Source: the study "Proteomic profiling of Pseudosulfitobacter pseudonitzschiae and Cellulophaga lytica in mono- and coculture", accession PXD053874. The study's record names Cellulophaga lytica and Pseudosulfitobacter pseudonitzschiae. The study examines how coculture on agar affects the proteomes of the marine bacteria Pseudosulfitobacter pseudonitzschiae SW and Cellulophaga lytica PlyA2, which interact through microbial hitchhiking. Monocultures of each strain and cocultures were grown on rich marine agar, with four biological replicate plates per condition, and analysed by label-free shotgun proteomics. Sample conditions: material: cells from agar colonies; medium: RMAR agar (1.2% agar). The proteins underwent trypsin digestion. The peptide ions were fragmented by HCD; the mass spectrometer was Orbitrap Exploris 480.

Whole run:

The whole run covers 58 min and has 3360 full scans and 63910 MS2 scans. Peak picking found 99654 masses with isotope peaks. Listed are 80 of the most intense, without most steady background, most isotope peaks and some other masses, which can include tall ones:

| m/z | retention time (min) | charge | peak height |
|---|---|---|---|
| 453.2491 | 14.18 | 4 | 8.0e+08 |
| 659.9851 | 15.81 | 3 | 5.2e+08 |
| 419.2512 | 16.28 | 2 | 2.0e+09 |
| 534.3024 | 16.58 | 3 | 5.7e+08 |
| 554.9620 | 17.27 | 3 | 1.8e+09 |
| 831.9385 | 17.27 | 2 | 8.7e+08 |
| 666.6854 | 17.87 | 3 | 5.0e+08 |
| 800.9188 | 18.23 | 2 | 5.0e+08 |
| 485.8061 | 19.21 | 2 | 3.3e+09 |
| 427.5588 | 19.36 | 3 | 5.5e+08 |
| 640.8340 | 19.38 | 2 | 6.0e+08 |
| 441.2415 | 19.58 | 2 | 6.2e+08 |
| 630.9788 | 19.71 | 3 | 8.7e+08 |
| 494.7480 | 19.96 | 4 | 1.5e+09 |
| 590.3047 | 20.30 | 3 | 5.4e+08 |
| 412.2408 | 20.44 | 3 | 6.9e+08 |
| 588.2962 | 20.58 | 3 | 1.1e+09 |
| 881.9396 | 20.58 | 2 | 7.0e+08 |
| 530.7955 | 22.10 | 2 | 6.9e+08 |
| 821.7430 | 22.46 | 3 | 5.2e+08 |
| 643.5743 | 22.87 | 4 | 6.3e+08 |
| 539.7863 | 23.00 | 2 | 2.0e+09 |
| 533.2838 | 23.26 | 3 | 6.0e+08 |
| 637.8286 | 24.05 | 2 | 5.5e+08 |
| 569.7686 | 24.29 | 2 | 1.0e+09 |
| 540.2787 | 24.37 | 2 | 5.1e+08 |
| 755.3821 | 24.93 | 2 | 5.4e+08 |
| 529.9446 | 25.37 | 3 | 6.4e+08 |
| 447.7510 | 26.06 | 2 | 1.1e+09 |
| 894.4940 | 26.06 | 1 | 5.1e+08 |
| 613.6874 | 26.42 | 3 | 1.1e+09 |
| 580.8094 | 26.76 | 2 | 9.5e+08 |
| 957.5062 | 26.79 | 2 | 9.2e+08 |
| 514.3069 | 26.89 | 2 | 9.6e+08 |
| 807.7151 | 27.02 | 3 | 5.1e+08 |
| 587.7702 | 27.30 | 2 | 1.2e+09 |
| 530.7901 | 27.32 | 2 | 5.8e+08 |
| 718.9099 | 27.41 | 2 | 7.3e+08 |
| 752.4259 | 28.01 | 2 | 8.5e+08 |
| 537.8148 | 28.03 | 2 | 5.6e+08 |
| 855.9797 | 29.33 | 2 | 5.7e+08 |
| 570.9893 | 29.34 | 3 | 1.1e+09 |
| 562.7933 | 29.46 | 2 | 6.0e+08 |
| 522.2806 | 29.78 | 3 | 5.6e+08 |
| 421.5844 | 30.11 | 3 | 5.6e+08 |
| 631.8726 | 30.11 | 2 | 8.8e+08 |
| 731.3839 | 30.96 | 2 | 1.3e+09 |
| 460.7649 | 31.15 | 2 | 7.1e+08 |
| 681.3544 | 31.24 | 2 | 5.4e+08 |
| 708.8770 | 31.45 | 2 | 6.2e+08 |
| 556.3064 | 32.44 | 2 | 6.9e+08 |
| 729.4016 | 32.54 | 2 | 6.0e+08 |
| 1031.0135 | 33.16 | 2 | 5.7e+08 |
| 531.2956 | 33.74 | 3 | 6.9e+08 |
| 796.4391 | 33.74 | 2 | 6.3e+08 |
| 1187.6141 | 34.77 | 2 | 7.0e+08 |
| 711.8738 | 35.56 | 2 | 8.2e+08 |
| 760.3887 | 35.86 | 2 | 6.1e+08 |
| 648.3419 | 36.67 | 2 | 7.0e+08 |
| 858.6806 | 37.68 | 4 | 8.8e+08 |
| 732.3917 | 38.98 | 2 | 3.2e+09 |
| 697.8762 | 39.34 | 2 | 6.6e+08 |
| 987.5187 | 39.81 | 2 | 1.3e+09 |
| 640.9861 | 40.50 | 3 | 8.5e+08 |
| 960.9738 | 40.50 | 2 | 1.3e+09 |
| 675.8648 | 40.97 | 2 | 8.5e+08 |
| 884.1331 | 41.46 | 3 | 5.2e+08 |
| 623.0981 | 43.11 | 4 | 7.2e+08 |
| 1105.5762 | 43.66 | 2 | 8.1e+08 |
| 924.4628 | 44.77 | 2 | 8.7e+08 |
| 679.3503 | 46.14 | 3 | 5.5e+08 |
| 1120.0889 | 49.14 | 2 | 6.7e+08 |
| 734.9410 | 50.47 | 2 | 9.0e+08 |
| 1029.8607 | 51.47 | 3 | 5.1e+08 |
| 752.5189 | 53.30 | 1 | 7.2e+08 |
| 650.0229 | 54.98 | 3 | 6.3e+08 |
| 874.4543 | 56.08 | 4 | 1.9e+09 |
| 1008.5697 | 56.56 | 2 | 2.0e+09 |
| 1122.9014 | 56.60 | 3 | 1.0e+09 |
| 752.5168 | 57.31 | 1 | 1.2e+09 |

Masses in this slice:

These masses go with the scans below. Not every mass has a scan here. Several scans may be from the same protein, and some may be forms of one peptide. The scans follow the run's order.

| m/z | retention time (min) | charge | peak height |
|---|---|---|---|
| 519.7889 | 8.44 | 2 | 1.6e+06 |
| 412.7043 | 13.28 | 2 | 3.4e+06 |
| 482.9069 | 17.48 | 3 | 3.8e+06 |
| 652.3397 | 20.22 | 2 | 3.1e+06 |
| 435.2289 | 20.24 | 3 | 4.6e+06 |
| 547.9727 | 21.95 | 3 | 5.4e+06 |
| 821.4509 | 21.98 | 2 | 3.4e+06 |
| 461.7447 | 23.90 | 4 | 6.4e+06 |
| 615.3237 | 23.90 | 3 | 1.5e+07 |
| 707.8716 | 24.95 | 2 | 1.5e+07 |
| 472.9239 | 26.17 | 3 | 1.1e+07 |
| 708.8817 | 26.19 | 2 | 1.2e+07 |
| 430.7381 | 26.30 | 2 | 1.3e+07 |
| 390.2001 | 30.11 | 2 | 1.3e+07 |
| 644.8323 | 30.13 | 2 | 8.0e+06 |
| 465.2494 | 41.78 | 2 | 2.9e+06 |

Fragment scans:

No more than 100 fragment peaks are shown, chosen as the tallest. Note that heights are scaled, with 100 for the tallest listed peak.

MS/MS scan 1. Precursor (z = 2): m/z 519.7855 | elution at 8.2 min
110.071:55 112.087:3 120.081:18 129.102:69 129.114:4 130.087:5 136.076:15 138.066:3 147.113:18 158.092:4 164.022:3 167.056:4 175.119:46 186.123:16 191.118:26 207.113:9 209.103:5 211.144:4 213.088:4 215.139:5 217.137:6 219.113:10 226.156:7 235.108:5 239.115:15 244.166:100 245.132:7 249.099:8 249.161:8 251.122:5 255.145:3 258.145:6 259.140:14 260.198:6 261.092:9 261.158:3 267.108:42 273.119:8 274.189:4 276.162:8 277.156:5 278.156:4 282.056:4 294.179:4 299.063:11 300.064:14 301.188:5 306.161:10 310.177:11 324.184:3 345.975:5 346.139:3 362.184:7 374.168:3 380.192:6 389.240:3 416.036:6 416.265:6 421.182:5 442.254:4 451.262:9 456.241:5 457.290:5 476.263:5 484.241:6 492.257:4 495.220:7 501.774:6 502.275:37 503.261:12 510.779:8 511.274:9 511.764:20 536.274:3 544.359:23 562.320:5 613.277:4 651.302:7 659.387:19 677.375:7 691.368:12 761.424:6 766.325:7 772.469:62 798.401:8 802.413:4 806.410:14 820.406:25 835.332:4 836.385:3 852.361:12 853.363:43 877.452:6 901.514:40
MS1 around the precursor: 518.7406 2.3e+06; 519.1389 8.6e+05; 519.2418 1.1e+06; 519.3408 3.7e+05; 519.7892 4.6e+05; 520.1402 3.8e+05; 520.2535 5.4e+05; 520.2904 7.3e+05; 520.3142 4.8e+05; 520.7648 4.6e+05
Interpreted peaks:
772.47: y7
110.07: imm H
175.12: y1
267.11: b2
901.51: y8
544.36: y5
659.39: y6
239.12: a2
451.26: y8^2+
511.27: parent-NH3^2+
510.78: parent-H2O^2+
249.10: b2-H2O
362.18: b3-H2O
495.22: b4
380.19: b3
416.27: y4
129.11: imm R
158.09: y1-NH3
442.25: y8-H2O^2+
112.09: imm R-NH3
Best match: HEIDKAGLR
Conf.: probable
Protein: PASTA domain containing protein (Celly_0564, F0RAK6)

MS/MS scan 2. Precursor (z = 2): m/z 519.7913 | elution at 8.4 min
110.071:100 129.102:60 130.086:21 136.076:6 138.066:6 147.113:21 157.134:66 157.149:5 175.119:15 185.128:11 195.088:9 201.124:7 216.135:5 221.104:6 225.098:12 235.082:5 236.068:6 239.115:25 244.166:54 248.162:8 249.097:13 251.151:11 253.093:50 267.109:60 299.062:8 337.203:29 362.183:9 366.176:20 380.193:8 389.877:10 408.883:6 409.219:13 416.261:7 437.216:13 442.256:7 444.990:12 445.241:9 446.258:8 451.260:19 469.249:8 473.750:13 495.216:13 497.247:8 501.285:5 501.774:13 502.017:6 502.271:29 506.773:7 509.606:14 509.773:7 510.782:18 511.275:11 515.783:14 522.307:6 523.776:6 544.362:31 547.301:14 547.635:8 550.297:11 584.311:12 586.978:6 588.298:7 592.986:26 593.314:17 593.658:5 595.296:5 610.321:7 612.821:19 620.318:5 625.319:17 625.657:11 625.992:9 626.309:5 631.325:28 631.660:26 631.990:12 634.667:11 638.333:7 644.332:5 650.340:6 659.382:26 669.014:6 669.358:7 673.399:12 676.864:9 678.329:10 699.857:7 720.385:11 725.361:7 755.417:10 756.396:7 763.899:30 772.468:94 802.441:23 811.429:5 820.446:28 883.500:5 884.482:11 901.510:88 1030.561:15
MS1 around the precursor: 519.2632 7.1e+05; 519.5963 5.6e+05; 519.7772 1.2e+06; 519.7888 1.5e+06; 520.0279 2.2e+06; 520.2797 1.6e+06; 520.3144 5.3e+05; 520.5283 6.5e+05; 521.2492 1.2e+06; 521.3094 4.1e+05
Same precursor as scan 1 and at about the same time. Shared peaks include that scan's b4, y1, y4, y5, y6, y7, y8 and y8^2+.
Interpreted peaks:
110.07: imm H
772.47: y7
901.51: y8
267.11: b2
544.36: y5
659.38: y6
239.12: a2
451.26: y8^2+
510.78: parent-H2O^2+
175.12: y1
249.10: b2-H2O
495.22: b4
884.48: y8-NH3
511.28: parent-NH3^2+
362.18: b3-H2O
380.19: b3
416.26: y4
442.26: y8-H2O^2+
883.50: y8-H2O
Best match: HEIDKAGLR
Conf.: secure
Protein: PASTA domain containing protein (Celly_0564, F0RAK6)
Further peaks fit a co-eluting peptide: AIDHLSSKGHEVEARPTTK (4+, m/z 519.78): y1 147.11, b2 185.13, y2 248.16, b4 437.22, y4 446.26, b5 550.30, y6 673.40, y7 802.44

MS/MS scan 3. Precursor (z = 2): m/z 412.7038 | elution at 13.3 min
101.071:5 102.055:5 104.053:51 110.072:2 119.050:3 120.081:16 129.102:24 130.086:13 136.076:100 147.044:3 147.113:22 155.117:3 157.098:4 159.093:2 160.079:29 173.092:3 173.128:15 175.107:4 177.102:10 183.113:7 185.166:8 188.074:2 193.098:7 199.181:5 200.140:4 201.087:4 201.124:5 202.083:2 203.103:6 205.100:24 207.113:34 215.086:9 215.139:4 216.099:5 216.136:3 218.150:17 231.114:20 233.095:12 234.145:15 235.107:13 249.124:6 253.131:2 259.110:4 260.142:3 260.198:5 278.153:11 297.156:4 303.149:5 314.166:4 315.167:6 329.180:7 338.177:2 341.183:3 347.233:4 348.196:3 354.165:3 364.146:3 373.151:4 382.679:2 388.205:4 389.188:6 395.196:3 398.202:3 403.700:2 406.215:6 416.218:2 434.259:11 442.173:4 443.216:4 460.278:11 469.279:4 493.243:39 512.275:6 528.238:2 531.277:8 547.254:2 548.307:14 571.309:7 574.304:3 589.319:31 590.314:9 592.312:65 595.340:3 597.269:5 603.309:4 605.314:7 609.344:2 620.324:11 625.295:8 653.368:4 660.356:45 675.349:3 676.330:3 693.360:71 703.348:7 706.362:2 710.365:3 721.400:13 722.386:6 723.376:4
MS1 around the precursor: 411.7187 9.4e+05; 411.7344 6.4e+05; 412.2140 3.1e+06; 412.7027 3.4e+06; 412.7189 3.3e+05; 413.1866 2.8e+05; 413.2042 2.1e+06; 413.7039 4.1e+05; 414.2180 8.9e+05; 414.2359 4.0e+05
Interpreted peaks:
693.36: y6
592.31: y5
104.05: imm M
493.24: y4
205.10: a2
129.10: y1-H2O
147.11: y1
130.09: y1-NH3
233.10: b2
278.15: y2
215.09: b2-H2O
315.17: int. VSQ
389.19: y3-NH3
406.22: y3
101.07: imm Q
297.16: int. VSQ-H2O
574.30: y5-H2O
675.35: y6-H2O
260.14: y2-H2O
676.33: y6-NH3
338.18: y6-H2O^2+
403.70: parent-H2O^2+
547.25: b5
Best match: MTVSQMK
Conf.: secure
Protein: PASTA domain containing protein (Celly_0564, F0RAK6)

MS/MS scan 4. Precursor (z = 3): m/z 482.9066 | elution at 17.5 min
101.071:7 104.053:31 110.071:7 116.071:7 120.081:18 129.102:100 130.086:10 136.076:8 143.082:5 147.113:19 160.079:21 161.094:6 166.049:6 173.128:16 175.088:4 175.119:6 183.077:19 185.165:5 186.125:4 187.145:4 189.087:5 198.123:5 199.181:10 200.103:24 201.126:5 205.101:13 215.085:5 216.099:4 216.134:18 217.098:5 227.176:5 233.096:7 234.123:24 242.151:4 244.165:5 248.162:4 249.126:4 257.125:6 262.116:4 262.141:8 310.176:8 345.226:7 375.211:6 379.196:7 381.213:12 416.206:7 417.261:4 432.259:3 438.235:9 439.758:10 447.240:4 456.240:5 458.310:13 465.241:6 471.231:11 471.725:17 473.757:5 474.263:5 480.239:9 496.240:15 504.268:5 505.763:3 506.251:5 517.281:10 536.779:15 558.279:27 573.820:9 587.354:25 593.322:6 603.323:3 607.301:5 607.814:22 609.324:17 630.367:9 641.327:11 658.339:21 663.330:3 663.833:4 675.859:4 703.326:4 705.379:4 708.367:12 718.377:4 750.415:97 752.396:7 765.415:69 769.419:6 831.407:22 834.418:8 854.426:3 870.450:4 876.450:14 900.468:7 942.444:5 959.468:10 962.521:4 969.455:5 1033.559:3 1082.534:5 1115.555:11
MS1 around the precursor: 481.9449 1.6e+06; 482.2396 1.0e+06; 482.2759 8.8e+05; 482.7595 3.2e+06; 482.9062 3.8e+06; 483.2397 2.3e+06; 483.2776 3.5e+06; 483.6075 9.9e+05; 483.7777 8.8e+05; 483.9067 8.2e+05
Relative to scan 3, the neutral mass is about 622.30 Da heavier. Shared peaks include scan 3's b2 and y1. Moved by the same mass: that scan's y2 to 900.47 (y7 here), y4 to 1115.56 (y9 here).
Interpreted peaks:
129.10: y1-H2O
104.05: imm M
558.28: y9^2+
607.81: y10^2+
658.34: y11^2+
147.11: y1
205.10: a2
1115.56: y9
641.33: y5
130.09: y1-NH3
262.14: y2
233.10: b2
900.47: y7
101.07: imm Q
110.07: imm H
752.40: y6-NH3
769.42: y6
506.25: y8-NH3^2+
215.09: b2-H2O
504.27: y4
505.76: y8-H2O^2+
Best match: MTVSQMKHEIDK
Conf.: secure
Protein: PASTA domain containing protein (Celly_0564, F0RAK6)
Further peaks fit a co-eluting peptide: NFIIQGGNADNRK (3+, m/z 482.92): y3 417.26, y5 603.32, y8 831.41, y9 959.47

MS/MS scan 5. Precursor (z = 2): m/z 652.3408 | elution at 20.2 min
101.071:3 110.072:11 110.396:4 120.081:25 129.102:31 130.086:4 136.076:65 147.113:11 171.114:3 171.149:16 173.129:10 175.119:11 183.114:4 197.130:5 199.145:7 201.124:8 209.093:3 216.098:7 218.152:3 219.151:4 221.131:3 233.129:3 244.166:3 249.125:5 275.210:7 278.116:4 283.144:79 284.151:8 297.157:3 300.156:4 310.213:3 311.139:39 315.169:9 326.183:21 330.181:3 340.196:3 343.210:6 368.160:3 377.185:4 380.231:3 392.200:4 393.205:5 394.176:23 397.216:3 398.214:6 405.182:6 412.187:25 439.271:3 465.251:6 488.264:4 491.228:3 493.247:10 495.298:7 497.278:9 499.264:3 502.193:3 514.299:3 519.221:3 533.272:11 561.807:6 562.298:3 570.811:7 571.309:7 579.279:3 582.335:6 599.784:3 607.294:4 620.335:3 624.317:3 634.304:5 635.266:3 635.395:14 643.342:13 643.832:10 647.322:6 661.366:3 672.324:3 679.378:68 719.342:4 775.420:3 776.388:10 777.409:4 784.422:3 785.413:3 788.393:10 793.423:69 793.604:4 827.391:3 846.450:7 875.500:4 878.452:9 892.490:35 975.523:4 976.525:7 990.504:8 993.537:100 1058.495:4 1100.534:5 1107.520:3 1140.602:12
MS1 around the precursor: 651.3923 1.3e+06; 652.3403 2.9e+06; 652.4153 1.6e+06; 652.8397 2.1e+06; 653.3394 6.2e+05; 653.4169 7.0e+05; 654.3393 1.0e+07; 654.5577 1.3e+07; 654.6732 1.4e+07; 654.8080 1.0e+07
Interpreted peaks:
993.54: y9
283.14: a2
793.42: y7
679.38: y6
136.08: imm Y
311.14: b2
892.49: y8
129.10: y1-H2O
120.08: imm F
412.19: b3
394.18: b3-H2O
643.34: parent-H2O^2+
1140.60: y10
533.27: int. PSGYK
147.11: y1
776.39: y7-NH3
493.25: b4-H2O
173.13: int. TV-CO
643.83: parent-NH3^2+
315.17: int. TVN
497.28: y9^2+
201.12: int. TV
275.21: y2
570.81: y10^2+
571.31: y10^2+ M+1
976.53: y9-NH3
495.30: y4
582.34: y5
561.81: y10-H2O^2+
249.13: int. FT
488.26: y9-H2O^2+
130.09: y1-NH3
607.29: b5-H2O
183.11: int. TV-H2O
975.52: y9-H2O
775.42: y7-H2O
397.22: y7^2+
661.37: y6-H2O
297.16: int. TVN-H2O
340.20: y6^2+
579.28: b10^2+
562.30: y10-NH3^2+
221.13: int. FT-CO
Best match: YFTVNPSGYKK
Conf.: secure
Protein: PASTA domain containing protein (Celly_0564, F0RAK6)

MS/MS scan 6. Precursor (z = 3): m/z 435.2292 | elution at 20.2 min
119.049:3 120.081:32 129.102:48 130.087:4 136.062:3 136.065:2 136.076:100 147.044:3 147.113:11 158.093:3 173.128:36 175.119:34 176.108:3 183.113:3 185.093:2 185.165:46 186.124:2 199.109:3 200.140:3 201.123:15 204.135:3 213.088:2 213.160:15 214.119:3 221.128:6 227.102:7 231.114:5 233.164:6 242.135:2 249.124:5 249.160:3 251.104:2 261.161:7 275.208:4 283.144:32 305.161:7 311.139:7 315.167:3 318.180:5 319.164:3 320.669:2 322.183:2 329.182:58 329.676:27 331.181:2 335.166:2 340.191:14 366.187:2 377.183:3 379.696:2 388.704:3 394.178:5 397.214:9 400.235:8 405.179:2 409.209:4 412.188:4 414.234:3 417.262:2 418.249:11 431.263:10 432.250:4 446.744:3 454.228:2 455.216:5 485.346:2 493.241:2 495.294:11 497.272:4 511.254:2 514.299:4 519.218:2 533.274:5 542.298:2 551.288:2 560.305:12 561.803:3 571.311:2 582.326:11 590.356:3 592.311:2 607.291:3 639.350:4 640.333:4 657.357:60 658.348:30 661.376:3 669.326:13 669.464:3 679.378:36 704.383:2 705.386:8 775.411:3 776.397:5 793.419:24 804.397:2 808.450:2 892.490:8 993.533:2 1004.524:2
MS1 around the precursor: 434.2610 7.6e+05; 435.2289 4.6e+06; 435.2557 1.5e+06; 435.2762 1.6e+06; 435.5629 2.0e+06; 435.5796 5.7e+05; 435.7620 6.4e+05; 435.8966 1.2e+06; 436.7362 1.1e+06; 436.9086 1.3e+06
The same neutral mass as scan 5, at another charge and at about the same time. Shared peaks include scan 5's y5, y6, y6^2+, y7, y7^2+, y8, y9 and y9^2+.
Interpreted peaks:
136.08: imm Y
129.10: y1-H2O
679.38: y6
283.14: a2
120.08: imm F
793.42: y7
340.19: y6^2+
582.33: y5
495.29: y4
147.11: y1
397.21: y7^2+
892.49: y8
311.14: b2
776.40: y7-NH3
533.27: int. PSGYK
394.18: b3-H2O
130.09: y1-NH3
275.21: y2
497.27: y9^2+
412.19: b3
315.17: int. TVN
561.80: y10-H2O^2+
388.70: y7-NH3^2+
446.74: y8^2+
775.41: y7-H2O
607.29: b5-H2O
993.53: y9
405.18: int. PSGY
493.24: b4-H2O
511.25: b4
Best match: YFTVNPSGYKK
Conf.: secure
Protein: PASTA domain containing protein (Celly_0564, F0RAK6)

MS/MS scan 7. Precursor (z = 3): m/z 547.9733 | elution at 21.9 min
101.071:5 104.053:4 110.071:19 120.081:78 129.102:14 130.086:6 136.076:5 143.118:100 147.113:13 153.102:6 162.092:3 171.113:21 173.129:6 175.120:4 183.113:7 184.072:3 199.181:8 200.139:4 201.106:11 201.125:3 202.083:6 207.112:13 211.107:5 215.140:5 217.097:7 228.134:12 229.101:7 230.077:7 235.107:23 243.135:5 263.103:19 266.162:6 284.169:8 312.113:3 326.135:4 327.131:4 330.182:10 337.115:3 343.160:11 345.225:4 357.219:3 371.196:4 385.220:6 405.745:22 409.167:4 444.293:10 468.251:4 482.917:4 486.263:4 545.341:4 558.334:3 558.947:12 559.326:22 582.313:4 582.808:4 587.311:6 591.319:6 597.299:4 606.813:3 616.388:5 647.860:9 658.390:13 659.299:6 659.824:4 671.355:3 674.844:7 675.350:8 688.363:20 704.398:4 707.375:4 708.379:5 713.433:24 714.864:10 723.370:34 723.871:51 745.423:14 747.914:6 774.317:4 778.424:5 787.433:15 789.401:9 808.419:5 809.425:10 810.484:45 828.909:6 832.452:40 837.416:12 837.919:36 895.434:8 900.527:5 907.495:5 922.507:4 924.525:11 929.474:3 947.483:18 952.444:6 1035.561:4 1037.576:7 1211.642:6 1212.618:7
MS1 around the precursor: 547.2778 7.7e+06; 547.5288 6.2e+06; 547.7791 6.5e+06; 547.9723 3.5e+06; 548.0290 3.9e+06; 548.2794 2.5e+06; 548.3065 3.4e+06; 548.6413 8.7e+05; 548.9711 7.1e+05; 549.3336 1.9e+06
Interpreted peaks:
120.08: imm F
810.48: y8
713.43: y7
235.11: b2
405.75: y8^2+
129.10: y1-H2O
147.11: y1
207.11: a2
924.53: y9
330.18: b3-H2O
647.86: y12^2+
217.10: b2-H2O
130.09: y1-NH3
591.32: y11^2+
747.91: y14^2+
907.50: y9-NH3
101.07: imm Q
582.31: y11-H2O^2+
545.34: y5
1035.56: y10-NH3
704.40: y13^2+
582.81: y11-NH3^2+
929.47: b8
357.22: y7^2+
Best match: FSIIEQNPPAGNKVK
Conf.: secure
Protein: PASTA domain containing protein (Celly_0564, F0RAK6)
Further peaks fit a co-eluting peptide: FDSSVDVAVR (2+, m/z 547.78): y1 175.12, b2 263.10, y3 345.23, y4 444.29, y6 658.39, y7 745.42, y8 832.45, y9 947.48

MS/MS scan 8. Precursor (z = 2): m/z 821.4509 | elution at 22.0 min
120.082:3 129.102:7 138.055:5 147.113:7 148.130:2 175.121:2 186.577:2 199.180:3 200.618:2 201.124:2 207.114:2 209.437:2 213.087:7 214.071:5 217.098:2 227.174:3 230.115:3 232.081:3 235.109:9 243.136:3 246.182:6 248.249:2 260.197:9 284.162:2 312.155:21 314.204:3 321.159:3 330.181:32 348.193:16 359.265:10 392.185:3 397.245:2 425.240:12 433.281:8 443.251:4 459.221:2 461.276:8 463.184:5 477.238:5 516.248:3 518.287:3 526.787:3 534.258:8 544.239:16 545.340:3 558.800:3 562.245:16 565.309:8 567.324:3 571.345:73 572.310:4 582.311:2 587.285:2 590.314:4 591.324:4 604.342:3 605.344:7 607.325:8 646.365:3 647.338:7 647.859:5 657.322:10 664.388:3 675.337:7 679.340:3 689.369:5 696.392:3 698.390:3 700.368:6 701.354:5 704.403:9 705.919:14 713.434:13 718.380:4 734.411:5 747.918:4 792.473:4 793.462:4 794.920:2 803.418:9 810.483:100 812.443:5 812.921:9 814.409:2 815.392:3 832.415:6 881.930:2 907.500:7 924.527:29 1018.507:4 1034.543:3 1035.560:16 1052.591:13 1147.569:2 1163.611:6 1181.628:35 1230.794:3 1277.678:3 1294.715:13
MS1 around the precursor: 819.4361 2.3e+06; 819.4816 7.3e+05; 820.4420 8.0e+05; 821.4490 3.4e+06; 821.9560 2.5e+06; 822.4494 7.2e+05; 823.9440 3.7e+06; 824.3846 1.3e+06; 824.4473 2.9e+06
The same neutral mass as scan 7, in a different charge state and at about the same time. The peaks in common include that scan's y5, y7, y8, y9, y11^2+, y12^2+, y13^2+ and y14^2+.
Interpreted peaks:
810.48: y8
1181.63: y11
330.18: b3-H2O
924.53: y9
348.19: b3
1035.56: y10-NH3
1052.59: y10
1294.72: y12
713.43: y7
235.11: b2
704.40: y13^2+
433.28: a4
565.31: int. PPAGNK
461.28: b4
147.11: y1
129.10: y1-H2O
907.50: y9-NH3
1163.61: y11-H2O
246.18: y2
700.37: b6-H2O
832.42: b7
647.86: y12^2+
812.44: parent-H2O^2+
701.35: b6-NH3
793.46: y8-NH3
572.31: b5-H2O
443.25: int. SIIE
591.32: y11^2+
590.31: b5
718.38: b6
747.92: y14^2+
1277.68: y12-NH3
120.08: imm F
815.39: b7-NH3
567.32: int. PAGNKV
545.34: y5
243.14: int. IE
518.29: y10-NH3^2+
199.18: int. II-CO
227.17: int. II
217.10: b2-H2O
582.31: y11-H2O^2+
814.41: b7-H2O
201.12: int. SI
207.11: a2
Best match: FSIIEQNPPAGNKVK
Conf.: secure
Protein: PASTA domain containing protein (Celly_0564, F0RAK6)

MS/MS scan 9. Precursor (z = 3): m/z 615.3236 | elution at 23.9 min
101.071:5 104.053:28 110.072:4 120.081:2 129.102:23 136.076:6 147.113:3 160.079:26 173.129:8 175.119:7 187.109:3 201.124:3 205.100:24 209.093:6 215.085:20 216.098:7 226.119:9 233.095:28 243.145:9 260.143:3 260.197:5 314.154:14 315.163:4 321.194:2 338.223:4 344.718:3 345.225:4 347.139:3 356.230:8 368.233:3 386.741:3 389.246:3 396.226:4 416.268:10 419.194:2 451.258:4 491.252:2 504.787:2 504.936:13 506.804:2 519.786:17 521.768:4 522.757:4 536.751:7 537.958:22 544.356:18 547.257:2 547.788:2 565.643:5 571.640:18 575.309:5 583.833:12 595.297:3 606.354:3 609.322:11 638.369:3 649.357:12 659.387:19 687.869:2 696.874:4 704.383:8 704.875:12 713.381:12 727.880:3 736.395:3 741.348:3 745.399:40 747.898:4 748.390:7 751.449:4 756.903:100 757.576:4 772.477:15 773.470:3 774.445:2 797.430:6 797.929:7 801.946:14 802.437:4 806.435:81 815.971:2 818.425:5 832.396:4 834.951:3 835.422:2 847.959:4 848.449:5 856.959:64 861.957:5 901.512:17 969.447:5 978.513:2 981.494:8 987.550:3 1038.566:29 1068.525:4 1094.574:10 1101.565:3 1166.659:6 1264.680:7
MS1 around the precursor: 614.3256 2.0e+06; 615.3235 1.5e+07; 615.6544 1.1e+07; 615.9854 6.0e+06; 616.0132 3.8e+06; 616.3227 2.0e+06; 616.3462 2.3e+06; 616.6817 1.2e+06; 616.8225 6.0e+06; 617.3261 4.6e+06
Compared with scan 4, the neutral mass is about 397.25 Da heavier. Shared peaks include scan 4's b2. Shifted by that mass: that scan's y1 to 544.36 (y5 here), y2 to 659.39 (y6 here), y4 to 901.51 (y8 here), y5 to 1038.57 (y9 here), y6 to 1166.66 (y10 here).
Interpreted peaks:
756.90: y13^2+
806.44: y14^2+
856.96: y15^2+
1038.57: y9
233.10: b2
104.05: imm M
205.10: a2
537.96: y14^3+
215.09: b2-H2O
659.39: y6
544.36: y5
571.64: y15^3+
519.79: y9^2+
901.51: y8
772.48: y7
314.15: b3-H2O
504.94: y13^3+
583.83: y10^2+
649.36: y11^2+
713.38: y12^2+
704.88: y12-NH3^2+
609.32: parent-H2O^3+
416.27: y4
704.38: y12-H2O^2+
173.13: int. TV-CO
536.75: b9^2+
797.93: y14-NH3^2+
216.10: int. SQ
748.39: y13-NH3^2+
175.12: y1
1166.66: y10
797.43: y14-H2O^2+
101.07: imm Q
848.45: y15-NH3^2+
747.90: y13-H2O^2+
345.23: y3
847.96: y15-H2O^2+
110.07: imm H
451.26: y8^2+
201.12: int. TV
347.14: int. SQM
386.74: y7^2+
187.11: int. VS
260.14: int. MK
547.26: b5
419.19: b4
321.19: y6-H2O^2+
835.42: b15^2+
Best match: MTVSQMKHEIDKAGLR
Conf.: secure
Protein: PASTA domain containing protein (Celly_0564, F0RAK6)
Further peaks fit a co-eluting peptide: NKLPQGIIYDKADELK (3+, m/z 615.68): y1 147.11, b2 243.15, y2 260.20, b3 356.23, b7 751.45, y7 818.43, y8 981.49, y9 1094.57, y11 1264.68

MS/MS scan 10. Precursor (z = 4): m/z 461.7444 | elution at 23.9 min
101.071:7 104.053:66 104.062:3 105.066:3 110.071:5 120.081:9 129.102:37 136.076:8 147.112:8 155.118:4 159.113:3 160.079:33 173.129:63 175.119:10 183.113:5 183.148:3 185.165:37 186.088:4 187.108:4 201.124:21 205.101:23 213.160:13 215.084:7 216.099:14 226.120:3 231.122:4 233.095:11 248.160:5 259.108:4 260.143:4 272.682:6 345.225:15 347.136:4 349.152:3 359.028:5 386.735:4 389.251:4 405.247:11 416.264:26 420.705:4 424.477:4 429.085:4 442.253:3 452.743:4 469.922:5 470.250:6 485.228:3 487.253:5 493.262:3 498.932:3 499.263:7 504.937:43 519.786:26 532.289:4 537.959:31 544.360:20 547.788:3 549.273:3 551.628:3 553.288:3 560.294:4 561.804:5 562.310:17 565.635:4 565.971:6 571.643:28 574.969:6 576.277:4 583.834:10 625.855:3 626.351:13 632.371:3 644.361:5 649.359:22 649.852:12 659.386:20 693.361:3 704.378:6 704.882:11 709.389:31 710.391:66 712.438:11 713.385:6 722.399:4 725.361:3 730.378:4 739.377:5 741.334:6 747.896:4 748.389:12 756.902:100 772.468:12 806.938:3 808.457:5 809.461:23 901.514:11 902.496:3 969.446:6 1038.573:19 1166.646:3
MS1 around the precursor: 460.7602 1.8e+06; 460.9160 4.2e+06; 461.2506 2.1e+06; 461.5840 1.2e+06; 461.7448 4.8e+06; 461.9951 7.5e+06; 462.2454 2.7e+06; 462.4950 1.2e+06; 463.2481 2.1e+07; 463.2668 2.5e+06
Same neutral mass as scan 9, in a different charge state and at about the same time. Recurring here: scan 9's y10, y10^2+, y11^2+, y12^2+, y13^2+, y13^3+, y14^3+ and y15^3+.
Interpreted peaks:
756.90: y13^2+
104.05: imm M
173.13: int. TV-CO
504.94: y13^3+
537.96: y14^3+
571.64: y15^3+
416.26: y4
519.79: y9^2+
205.10: a2
649.36: y11^2+
201.12: int. TV
659.39: y6
544.36: y5
1038.57: y9
345.23: y3
216.10: int. SQ
772.47: y7
748.39: y13-NH3^2+
704.88: y12-NH3^2+
901.51: y8
233.10: b2
583.83: y10^2+
175.12: y1
215.08: b2-H2O
101.07: imm Q
704.38: y12-H2O^2+
272.68: y5^2+
713.39: y12^2+
183.11: int. TV-H2O
110.07: imm H
386.74: y7^2+
260.14: int. MK
747.90: y13-H2O^2+
347.14: int. SQM
187.11: int. VS
159.11: int. VS-CO
442.25: y8-H2O^2+
1166.65: y10
Best match: MTVSQMKHEIDKAGLR
Conf.: secure
Protein: PASTA domain containing protein (Celly_0564, F0RAK6)

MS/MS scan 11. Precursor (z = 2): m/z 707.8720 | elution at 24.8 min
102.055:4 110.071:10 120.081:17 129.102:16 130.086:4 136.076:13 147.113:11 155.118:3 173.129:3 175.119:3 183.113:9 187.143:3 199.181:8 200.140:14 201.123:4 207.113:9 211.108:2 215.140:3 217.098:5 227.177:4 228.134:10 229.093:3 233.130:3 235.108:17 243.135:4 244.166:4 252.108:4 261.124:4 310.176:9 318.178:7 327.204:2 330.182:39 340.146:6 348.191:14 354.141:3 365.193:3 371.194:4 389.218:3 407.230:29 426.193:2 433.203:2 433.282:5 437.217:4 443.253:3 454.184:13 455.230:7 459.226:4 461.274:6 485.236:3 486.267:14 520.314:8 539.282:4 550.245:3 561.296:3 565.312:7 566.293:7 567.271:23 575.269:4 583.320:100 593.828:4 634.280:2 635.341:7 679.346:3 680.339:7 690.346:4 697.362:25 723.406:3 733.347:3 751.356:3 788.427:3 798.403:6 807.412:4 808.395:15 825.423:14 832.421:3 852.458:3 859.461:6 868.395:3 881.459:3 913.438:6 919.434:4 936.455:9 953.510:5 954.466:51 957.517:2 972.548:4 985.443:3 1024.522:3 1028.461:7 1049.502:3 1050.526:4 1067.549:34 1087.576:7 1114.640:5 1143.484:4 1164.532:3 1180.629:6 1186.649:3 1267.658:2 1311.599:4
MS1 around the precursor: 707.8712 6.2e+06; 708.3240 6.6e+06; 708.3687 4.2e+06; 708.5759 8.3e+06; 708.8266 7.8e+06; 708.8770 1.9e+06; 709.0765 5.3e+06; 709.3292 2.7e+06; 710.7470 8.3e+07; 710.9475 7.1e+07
Against scan 8, this peptide measures about 227.16 Da lighter. Recurring here: that scan's b2, b3, b4, b7 and y1. Moved by the same mass: that scan's y5 to 318.18 (y3 here), y7 to 486.27 (y5 here), y8 to 583.32 (y6 here), y9 to 697.36 (y7 here), y10 to 825.42 (y8 here).
Interpreted peaks:
583.32: y6
954.47: y9
330.18: b3-H2O
1067.55: y10
697.36: y7
235.11: b2
120.08: imm F
129.10: y1-H2O
808.40: y8-NH3
348.19: b3
825.42: y8
486.27: y5
147.11: y1
936.46: y9-H2O
183.11: int. SI-H2O
207.11: a2
199.18: int. II-CO
318.18: y3
680.34: y7-NH3
566.29: y6-NH3
461.27: b4
1180.63: y11
217.10: b2-H2O
433.28: a4
243.14: int. IE
371.19: int. IEQ
201.12: int. SI
130.09: y1-NH3
102.06: imm E
227.18: int. II
437.22: int. QNPP
1050.53: y10-NH3
389.22: y4
215.14: int. IE-CO
443.25: int. SIIE
485.24: int. IEQN
832.42: b7
173.13: int. SI-CO
1267.66: y12
Best match: FSIIEQNPPAGNK
Conf.: secure
Protein: PASTA domain containing protein (Celly_0564, F0RAK6)
Further peaks fit a co-eluting peptide: AMHNLPSNNDDDYDLPYK (3+, m/z 707.98): y2 310.18, b3 340.15, y3 407.23, b4 454.18, y4 520.31, b5 567.27, y5 635.34, b7 751.36, y6 798.40, y8 1028.46, y9 1143.48

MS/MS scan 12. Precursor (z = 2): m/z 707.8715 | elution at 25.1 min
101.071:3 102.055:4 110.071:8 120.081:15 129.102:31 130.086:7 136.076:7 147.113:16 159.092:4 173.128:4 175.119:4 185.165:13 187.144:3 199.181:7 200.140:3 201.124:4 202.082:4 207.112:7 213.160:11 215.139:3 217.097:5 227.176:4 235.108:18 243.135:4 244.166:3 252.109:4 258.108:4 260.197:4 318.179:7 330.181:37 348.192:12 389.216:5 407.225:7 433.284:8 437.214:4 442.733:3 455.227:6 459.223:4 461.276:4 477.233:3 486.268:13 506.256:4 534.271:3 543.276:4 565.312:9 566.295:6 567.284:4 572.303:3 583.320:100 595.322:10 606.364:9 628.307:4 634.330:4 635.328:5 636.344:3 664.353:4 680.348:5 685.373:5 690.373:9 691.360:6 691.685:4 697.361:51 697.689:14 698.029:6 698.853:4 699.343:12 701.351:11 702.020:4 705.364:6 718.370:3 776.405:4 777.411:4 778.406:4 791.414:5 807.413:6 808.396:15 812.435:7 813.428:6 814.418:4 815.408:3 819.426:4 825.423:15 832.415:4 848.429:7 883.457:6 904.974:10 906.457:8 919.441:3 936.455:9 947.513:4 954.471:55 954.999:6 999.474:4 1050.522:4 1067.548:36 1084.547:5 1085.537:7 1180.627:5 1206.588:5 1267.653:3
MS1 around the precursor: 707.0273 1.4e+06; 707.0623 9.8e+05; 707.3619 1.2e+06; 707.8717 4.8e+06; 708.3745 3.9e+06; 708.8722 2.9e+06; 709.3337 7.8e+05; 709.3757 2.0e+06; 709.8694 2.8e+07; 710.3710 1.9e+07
The same precursor as scan 11 and at about the same time. Shared peaks include that scan's y5, y6, y7, y8, y9, y10, y11 and y12.
Interpreted peaks:
583.32: y6
954.47: y9
697.36: y7
330.18: b3-H2O
1067.55: y10
129.10: y1-H2O
235.11: b2
147.11: y1
825.42: y8
808.40: y8-NH3
120.08: imm F
486.27: y5
699.34: parent-NH3^2+
348.19: b3
701.35: b6-NH3
936.46: y9-H2O
433.28: a4
207.11: a2
199.18: int. II-CO
130.09: y1-NH3
318.18: y3
566.30: y6-NH3
217.10: b2-H2O
680.35: y7-NH3
1180.63: y11
389.22: y4
243.14: int. IE
102.06: imm E
1050.52: y10-NH3
201.12: int. SI
698.85: parent-H2O^2+
634.33: y12^2+
461.28: b4
227.18: int. II
814.42: b7-H2O
258.11: int. EQ
832.42: b7
437.21: int. QNPP
173.13: int. SI-CO
215.14: int. IE-CO
534.27: y10^2+
1267.65: y12
572.30: b5-H2O
718.37: b6
815.41: b7-NH3
101.07: imm Q
Best match: FSIIEQNPPAGNK
Conf.: secure
Protein: PASTA domain containing protein (Celly_0564, F0RAK6)

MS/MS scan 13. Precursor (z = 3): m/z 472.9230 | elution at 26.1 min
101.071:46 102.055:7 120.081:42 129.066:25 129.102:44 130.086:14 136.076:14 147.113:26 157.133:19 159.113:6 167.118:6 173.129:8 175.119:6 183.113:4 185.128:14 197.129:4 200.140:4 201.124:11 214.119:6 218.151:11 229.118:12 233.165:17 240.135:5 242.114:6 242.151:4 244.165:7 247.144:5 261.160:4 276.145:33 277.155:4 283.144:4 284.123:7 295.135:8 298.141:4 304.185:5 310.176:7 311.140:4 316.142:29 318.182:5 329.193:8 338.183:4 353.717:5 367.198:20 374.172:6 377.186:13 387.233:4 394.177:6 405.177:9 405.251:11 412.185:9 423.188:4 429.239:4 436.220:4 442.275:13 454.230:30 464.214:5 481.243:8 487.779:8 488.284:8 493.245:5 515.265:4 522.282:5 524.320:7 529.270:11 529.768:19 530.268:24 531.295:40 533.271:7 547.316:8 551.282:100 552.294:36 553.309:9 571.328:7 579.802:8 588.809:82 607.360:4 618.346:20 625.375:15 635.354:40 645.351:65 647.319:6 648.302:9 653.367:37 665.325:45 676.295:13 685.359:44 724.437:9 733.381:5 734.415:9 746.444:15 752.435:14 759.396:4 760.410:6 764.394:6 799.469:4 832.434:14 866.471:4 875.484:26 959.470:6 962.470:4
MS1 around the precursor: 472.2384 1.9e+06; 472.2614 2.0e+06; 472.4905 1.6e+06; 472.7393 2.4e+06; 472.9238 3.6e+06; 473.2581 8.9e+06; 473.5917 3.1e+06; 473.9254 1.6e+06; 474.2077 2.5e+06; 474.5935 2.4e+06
Interpreted peaks:
551.28: y5
665.33: y6
129.10: y1-H2O
120.08: imm F
635.35: b5-H2O
653.37: b5
276.15: y5^2+
454.23: y4
147.11: y1
367.20: y3
625.38: a5
130.09: y1-NH3
136.08: imm Y
752.44: b6
405.25: b3
648.30: y6-NH3
405.18: int. PSGY
412.19: int. YFT
724.44: a6
310.18: y2
533.27: y5-H2O
242.11: int. PSG
764.39: y7
394.18: int. YFT-H2O
647.32: y6-H2O
318.18: b5-H2O^2+
436.22: y4-H2O
866.47: b7
Best match: KIYFTVNPSGYK
Conf.: secure
Protein: PASTA domain containing protein (Celly_0564, F0RAK6)

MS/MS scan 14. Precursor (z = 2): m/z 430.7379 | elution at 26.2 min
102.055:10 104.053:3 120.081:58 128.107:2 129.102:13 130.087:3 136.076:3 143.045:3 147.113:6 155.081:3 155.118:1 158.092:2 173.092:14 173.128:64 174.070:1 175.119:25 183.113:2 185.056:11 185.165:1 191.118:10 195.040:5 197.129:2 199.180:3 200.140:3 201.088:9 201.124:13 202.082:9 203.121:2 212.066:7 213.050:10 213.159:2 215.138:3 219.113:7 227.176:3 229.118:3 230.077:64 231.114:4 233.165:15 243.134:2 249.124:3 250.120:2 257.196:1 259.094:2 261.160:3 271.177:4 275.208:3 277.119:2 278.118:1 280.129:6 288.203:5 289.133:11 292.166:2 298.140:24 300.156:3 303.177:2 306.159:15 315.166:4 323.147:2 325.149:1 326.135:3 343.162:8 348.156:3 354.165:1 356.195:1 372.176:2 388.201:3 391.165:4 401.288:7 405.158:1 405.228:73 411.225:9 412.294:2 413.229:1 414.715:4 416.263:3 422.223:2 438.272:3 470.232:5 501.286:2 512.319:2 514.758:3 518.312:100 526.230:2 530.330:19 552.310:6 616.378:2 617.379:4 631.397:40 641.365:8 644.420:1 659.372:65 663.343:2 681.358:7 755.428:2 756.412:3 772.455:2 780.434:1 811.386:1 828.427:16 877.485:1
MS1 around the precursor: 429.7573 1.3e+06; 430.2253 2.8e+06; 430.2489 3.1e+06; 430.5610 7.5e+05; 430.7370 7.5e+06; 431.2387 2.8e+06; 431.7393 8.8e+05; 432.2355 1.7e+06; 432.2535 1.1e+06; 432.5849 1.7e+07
Interpreted peaks:
518.31: y4
405.23: y3
230.08: b2
631.40: y5
175.12: y1
306.16: y2
289.13: y2-NH3
213.05: b2-NH3
202.08: a2
343.16: b3
212.07: b2-H2O
231.11: int. VM
315.17: a3
326.14: b3-NH3
199.18: int. IL-CO
388.20: y3-NH3
104.05: imm M
227.18: int. IL
501.29: y4-NH3
213.16: int. LV
158.09: y1-NH3
203.12: int. VM-CO
422.22: parent-NH3^2+
185.17: int. LV-CO
325.15: b3-H2O
Best match: DNILVMR
Conf.: uncertain
Other candidates: DNIIVMR [uncertain]
Mass alone cannot separate the I and L versions.
Protein: PASTA domain containing protein (Celly_0564, F0RAK6)
Further peaks fit a co-eluting peptide: LFAEFENYKK (3+, m/z 430.23): y1 147.11, b2 261.16, y2 275.21, y3 438.27, y4 552.31, y5 681.36, y6 828.43

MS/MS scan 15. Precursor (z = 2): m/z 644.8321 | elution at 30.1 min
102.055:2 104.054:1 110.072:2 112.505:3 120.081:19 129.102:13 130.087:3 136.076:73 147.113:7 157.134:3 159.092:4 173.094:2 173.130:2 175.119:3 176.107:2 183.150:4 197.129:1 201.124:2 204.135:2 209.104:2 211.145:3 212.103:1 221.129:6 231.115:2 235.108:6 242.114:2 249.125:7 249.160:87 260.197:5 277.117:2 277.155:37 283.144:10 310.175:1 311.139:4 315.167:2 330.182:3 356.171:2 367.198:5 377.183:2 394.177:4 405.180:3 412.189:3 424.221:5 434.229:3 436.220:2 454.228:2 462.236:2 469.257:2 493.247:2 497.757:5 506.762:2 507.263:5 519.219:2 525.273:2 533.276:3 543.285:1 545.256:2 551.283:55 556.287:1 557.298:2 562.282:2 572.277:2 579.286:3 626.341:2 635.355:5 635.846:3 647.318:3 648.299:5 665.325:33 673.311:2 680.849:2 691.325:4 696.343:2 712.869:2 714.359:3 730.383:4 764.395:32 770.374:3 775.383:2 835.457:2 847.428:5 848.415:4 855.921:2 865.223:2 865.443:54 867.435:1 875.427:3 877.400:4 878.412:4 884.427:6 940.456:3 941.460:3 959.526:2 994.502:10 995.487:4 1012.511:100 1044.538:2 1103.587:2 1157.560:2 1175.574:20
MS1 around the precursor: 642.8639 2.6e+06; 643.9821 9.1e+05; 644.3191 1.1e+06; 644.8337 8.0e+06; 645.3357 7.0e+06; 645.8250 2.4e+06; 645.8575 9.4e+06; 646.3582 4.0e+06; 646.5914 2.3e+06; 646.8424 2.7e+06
Relative to scan 13, the neutral mass is about 128.10 Da lighter. Recurring here: scan 13's y1, y2, y3, y4, y5, y6 and y7. Shifted by that mass: that scan's b3 to 277.16 (b2 here), b5 to 525.27 (b4 here).
Interpreted peaks:
1012.51: y9
249.16: a2
136.08: imm Y
551.28: y5
865.44: y8
277.16: b2
665.33: y6
764.40: y7
1175.57: y10
120.08: imm F
129.10: y1-H2O
994.50: y9-H2O
283.14: int. YF-CO
249.13: int. FT
147.11: y1
221.13: int. FT-CO
367.20: y3
507.26: b4-H2O
847.43: y8-H2O
424.22: b3
648.30: y6-NH3
497.76: y9-H2O^2+
995.49: y9-NH3
311.14: int. YF
394.18: int. YFT-H2O
848.42: y8-NH3
130.09: y1-NH3
579.29: y10-H2O^2+
412.19: int. YFT
647.32: y6-H2O
533.28: y5-H2O
405.18: int. PSGY
231.12: int. FT-H2O
462.24: int. FTVN
525.27: b4
201.12: int. TV
1157.56: y10-H2O
315.17: int. TVN
173.13: int. TV-CO
506.76: y9^2+
454.23: y4
242.11: int. PSG
436.22: y4-H2O
212.10: int. NP
310.18: y2
Best match: IYFTVNPSGYK
Conf.: secure
Protein: PASTA domain containing protein (Celly_0564, F0RAK6)
Further peaks fit a co-eluting peptide: AHFLSTGPEIWEQTEGK (3+, m/z 643.99): y2 204.14, b2 209.10, b3 356.17, b4 469.26, b5 556.29, y5 562.28, y6 691.33, b7 714.36, b9 940.46

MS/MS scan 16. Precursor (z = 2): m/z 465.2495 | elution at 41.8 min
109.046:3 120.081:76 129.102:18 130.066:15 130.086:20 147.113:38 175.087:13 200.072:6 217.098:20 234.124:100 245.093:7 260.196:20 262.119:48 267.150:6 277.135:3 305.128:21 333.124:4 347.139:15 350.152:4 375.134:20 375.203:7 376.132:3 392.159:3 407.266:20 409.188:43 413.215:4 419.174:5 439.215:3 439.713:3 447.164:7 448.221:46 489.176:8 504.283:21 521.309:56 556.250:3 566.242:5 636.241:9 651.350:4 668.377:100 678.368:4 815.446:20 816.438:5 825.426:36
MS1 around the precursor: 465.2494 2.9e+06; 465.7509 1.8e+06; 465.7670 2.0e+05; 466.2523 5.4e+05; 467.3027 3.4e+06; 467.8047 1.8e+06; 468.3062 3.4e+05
Interpreted peaks:
234.12: a2
668.38: y5
120.08: imm F
521.31: y4
262.12: b2
409.19: b3
147.11: y1
504.28: y4-NH3
130.09: y1-NH3
260.20: y2
407.27: y3
815.45: y6
129.10: y1-H2O
245.09: b2-NH3
375.20: int. NFL
651.35: y5-NH3
392.16: b3-NH3
Best match: NFFNFLK
Conf.: secure
Protein: PASTA domain containing protein (Celly_0564, F0RAK6)

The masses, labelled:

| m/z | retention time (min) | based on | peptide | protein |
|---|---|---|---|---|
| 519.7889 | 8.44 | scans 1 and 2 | HEIDKAGLR | PASTA domain containing protein (F0RAK6) |
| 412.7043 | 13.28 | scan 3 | MTVSQMK | PASTA domain containing protein (F0RAK6) |
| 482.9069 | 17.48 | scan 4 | MTVSQMKHEIDK | PASTA domain containing protein (F0RAK6) |
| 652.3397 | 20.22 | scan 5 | YFTVNPSGYKK | PASTA domain containing protein (F0RAK6) |
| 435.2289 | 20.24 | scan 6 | YFTVNPSGYKK | PASTA domain containing protein (F0RAK6) |
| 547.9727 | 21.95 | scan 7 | FSIIEQNPPAGNKVK | PASTA domain containing protein (F0RAK6) |
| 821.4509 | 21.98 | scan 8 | FSIIEQNPPAGNKVK | PASTA domain containing protein (F0RAK6) |
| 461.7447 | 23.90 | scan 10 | MTVSQMKHEIDKAGLR | PASTA domain containing protein (F0RAK6) |
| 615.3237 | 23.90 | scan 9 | MTVSQMKHEIDKAGLR | PASTA domain containing protein (F0RAK6) |
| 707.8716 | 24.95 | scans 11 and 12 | FSIIEQNPPAGNK | PASTA domain containing protein (F0RAK6) |
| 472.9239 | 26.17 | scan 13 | KIYFTVNPSGYK | PASTA domain containing protein (F0RAK6) |
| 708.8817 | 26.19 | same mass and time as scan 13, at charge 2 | KIYFTVNPSGYK | PASTA domain containing protein (F0RAK6) |
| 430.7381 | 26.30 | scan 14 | DNILVMR (I or L uncertain) | PASTA domain containing protein (F0RAK6) |
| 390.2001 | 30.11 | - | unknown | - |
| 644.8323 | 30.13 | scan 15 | IYFTVNPSGYK | PASTA domain containing protein (F0RAK6) |
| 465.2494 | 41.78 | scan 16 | NFFNFLK | PASTA domain containing protein (F0RAK6) |

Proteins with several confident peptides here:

- Scans 1, 2, 3, 4, 5, 6, 7, 8, 9, 10, 11, 12, 13, 14, 15 and 16: 11 peptides of PASTA domain containing protein (Celly_0564, F0RAK6). These scans cover residues 8-21, 65-80, 96-110 and 114-126 of its 196 residues.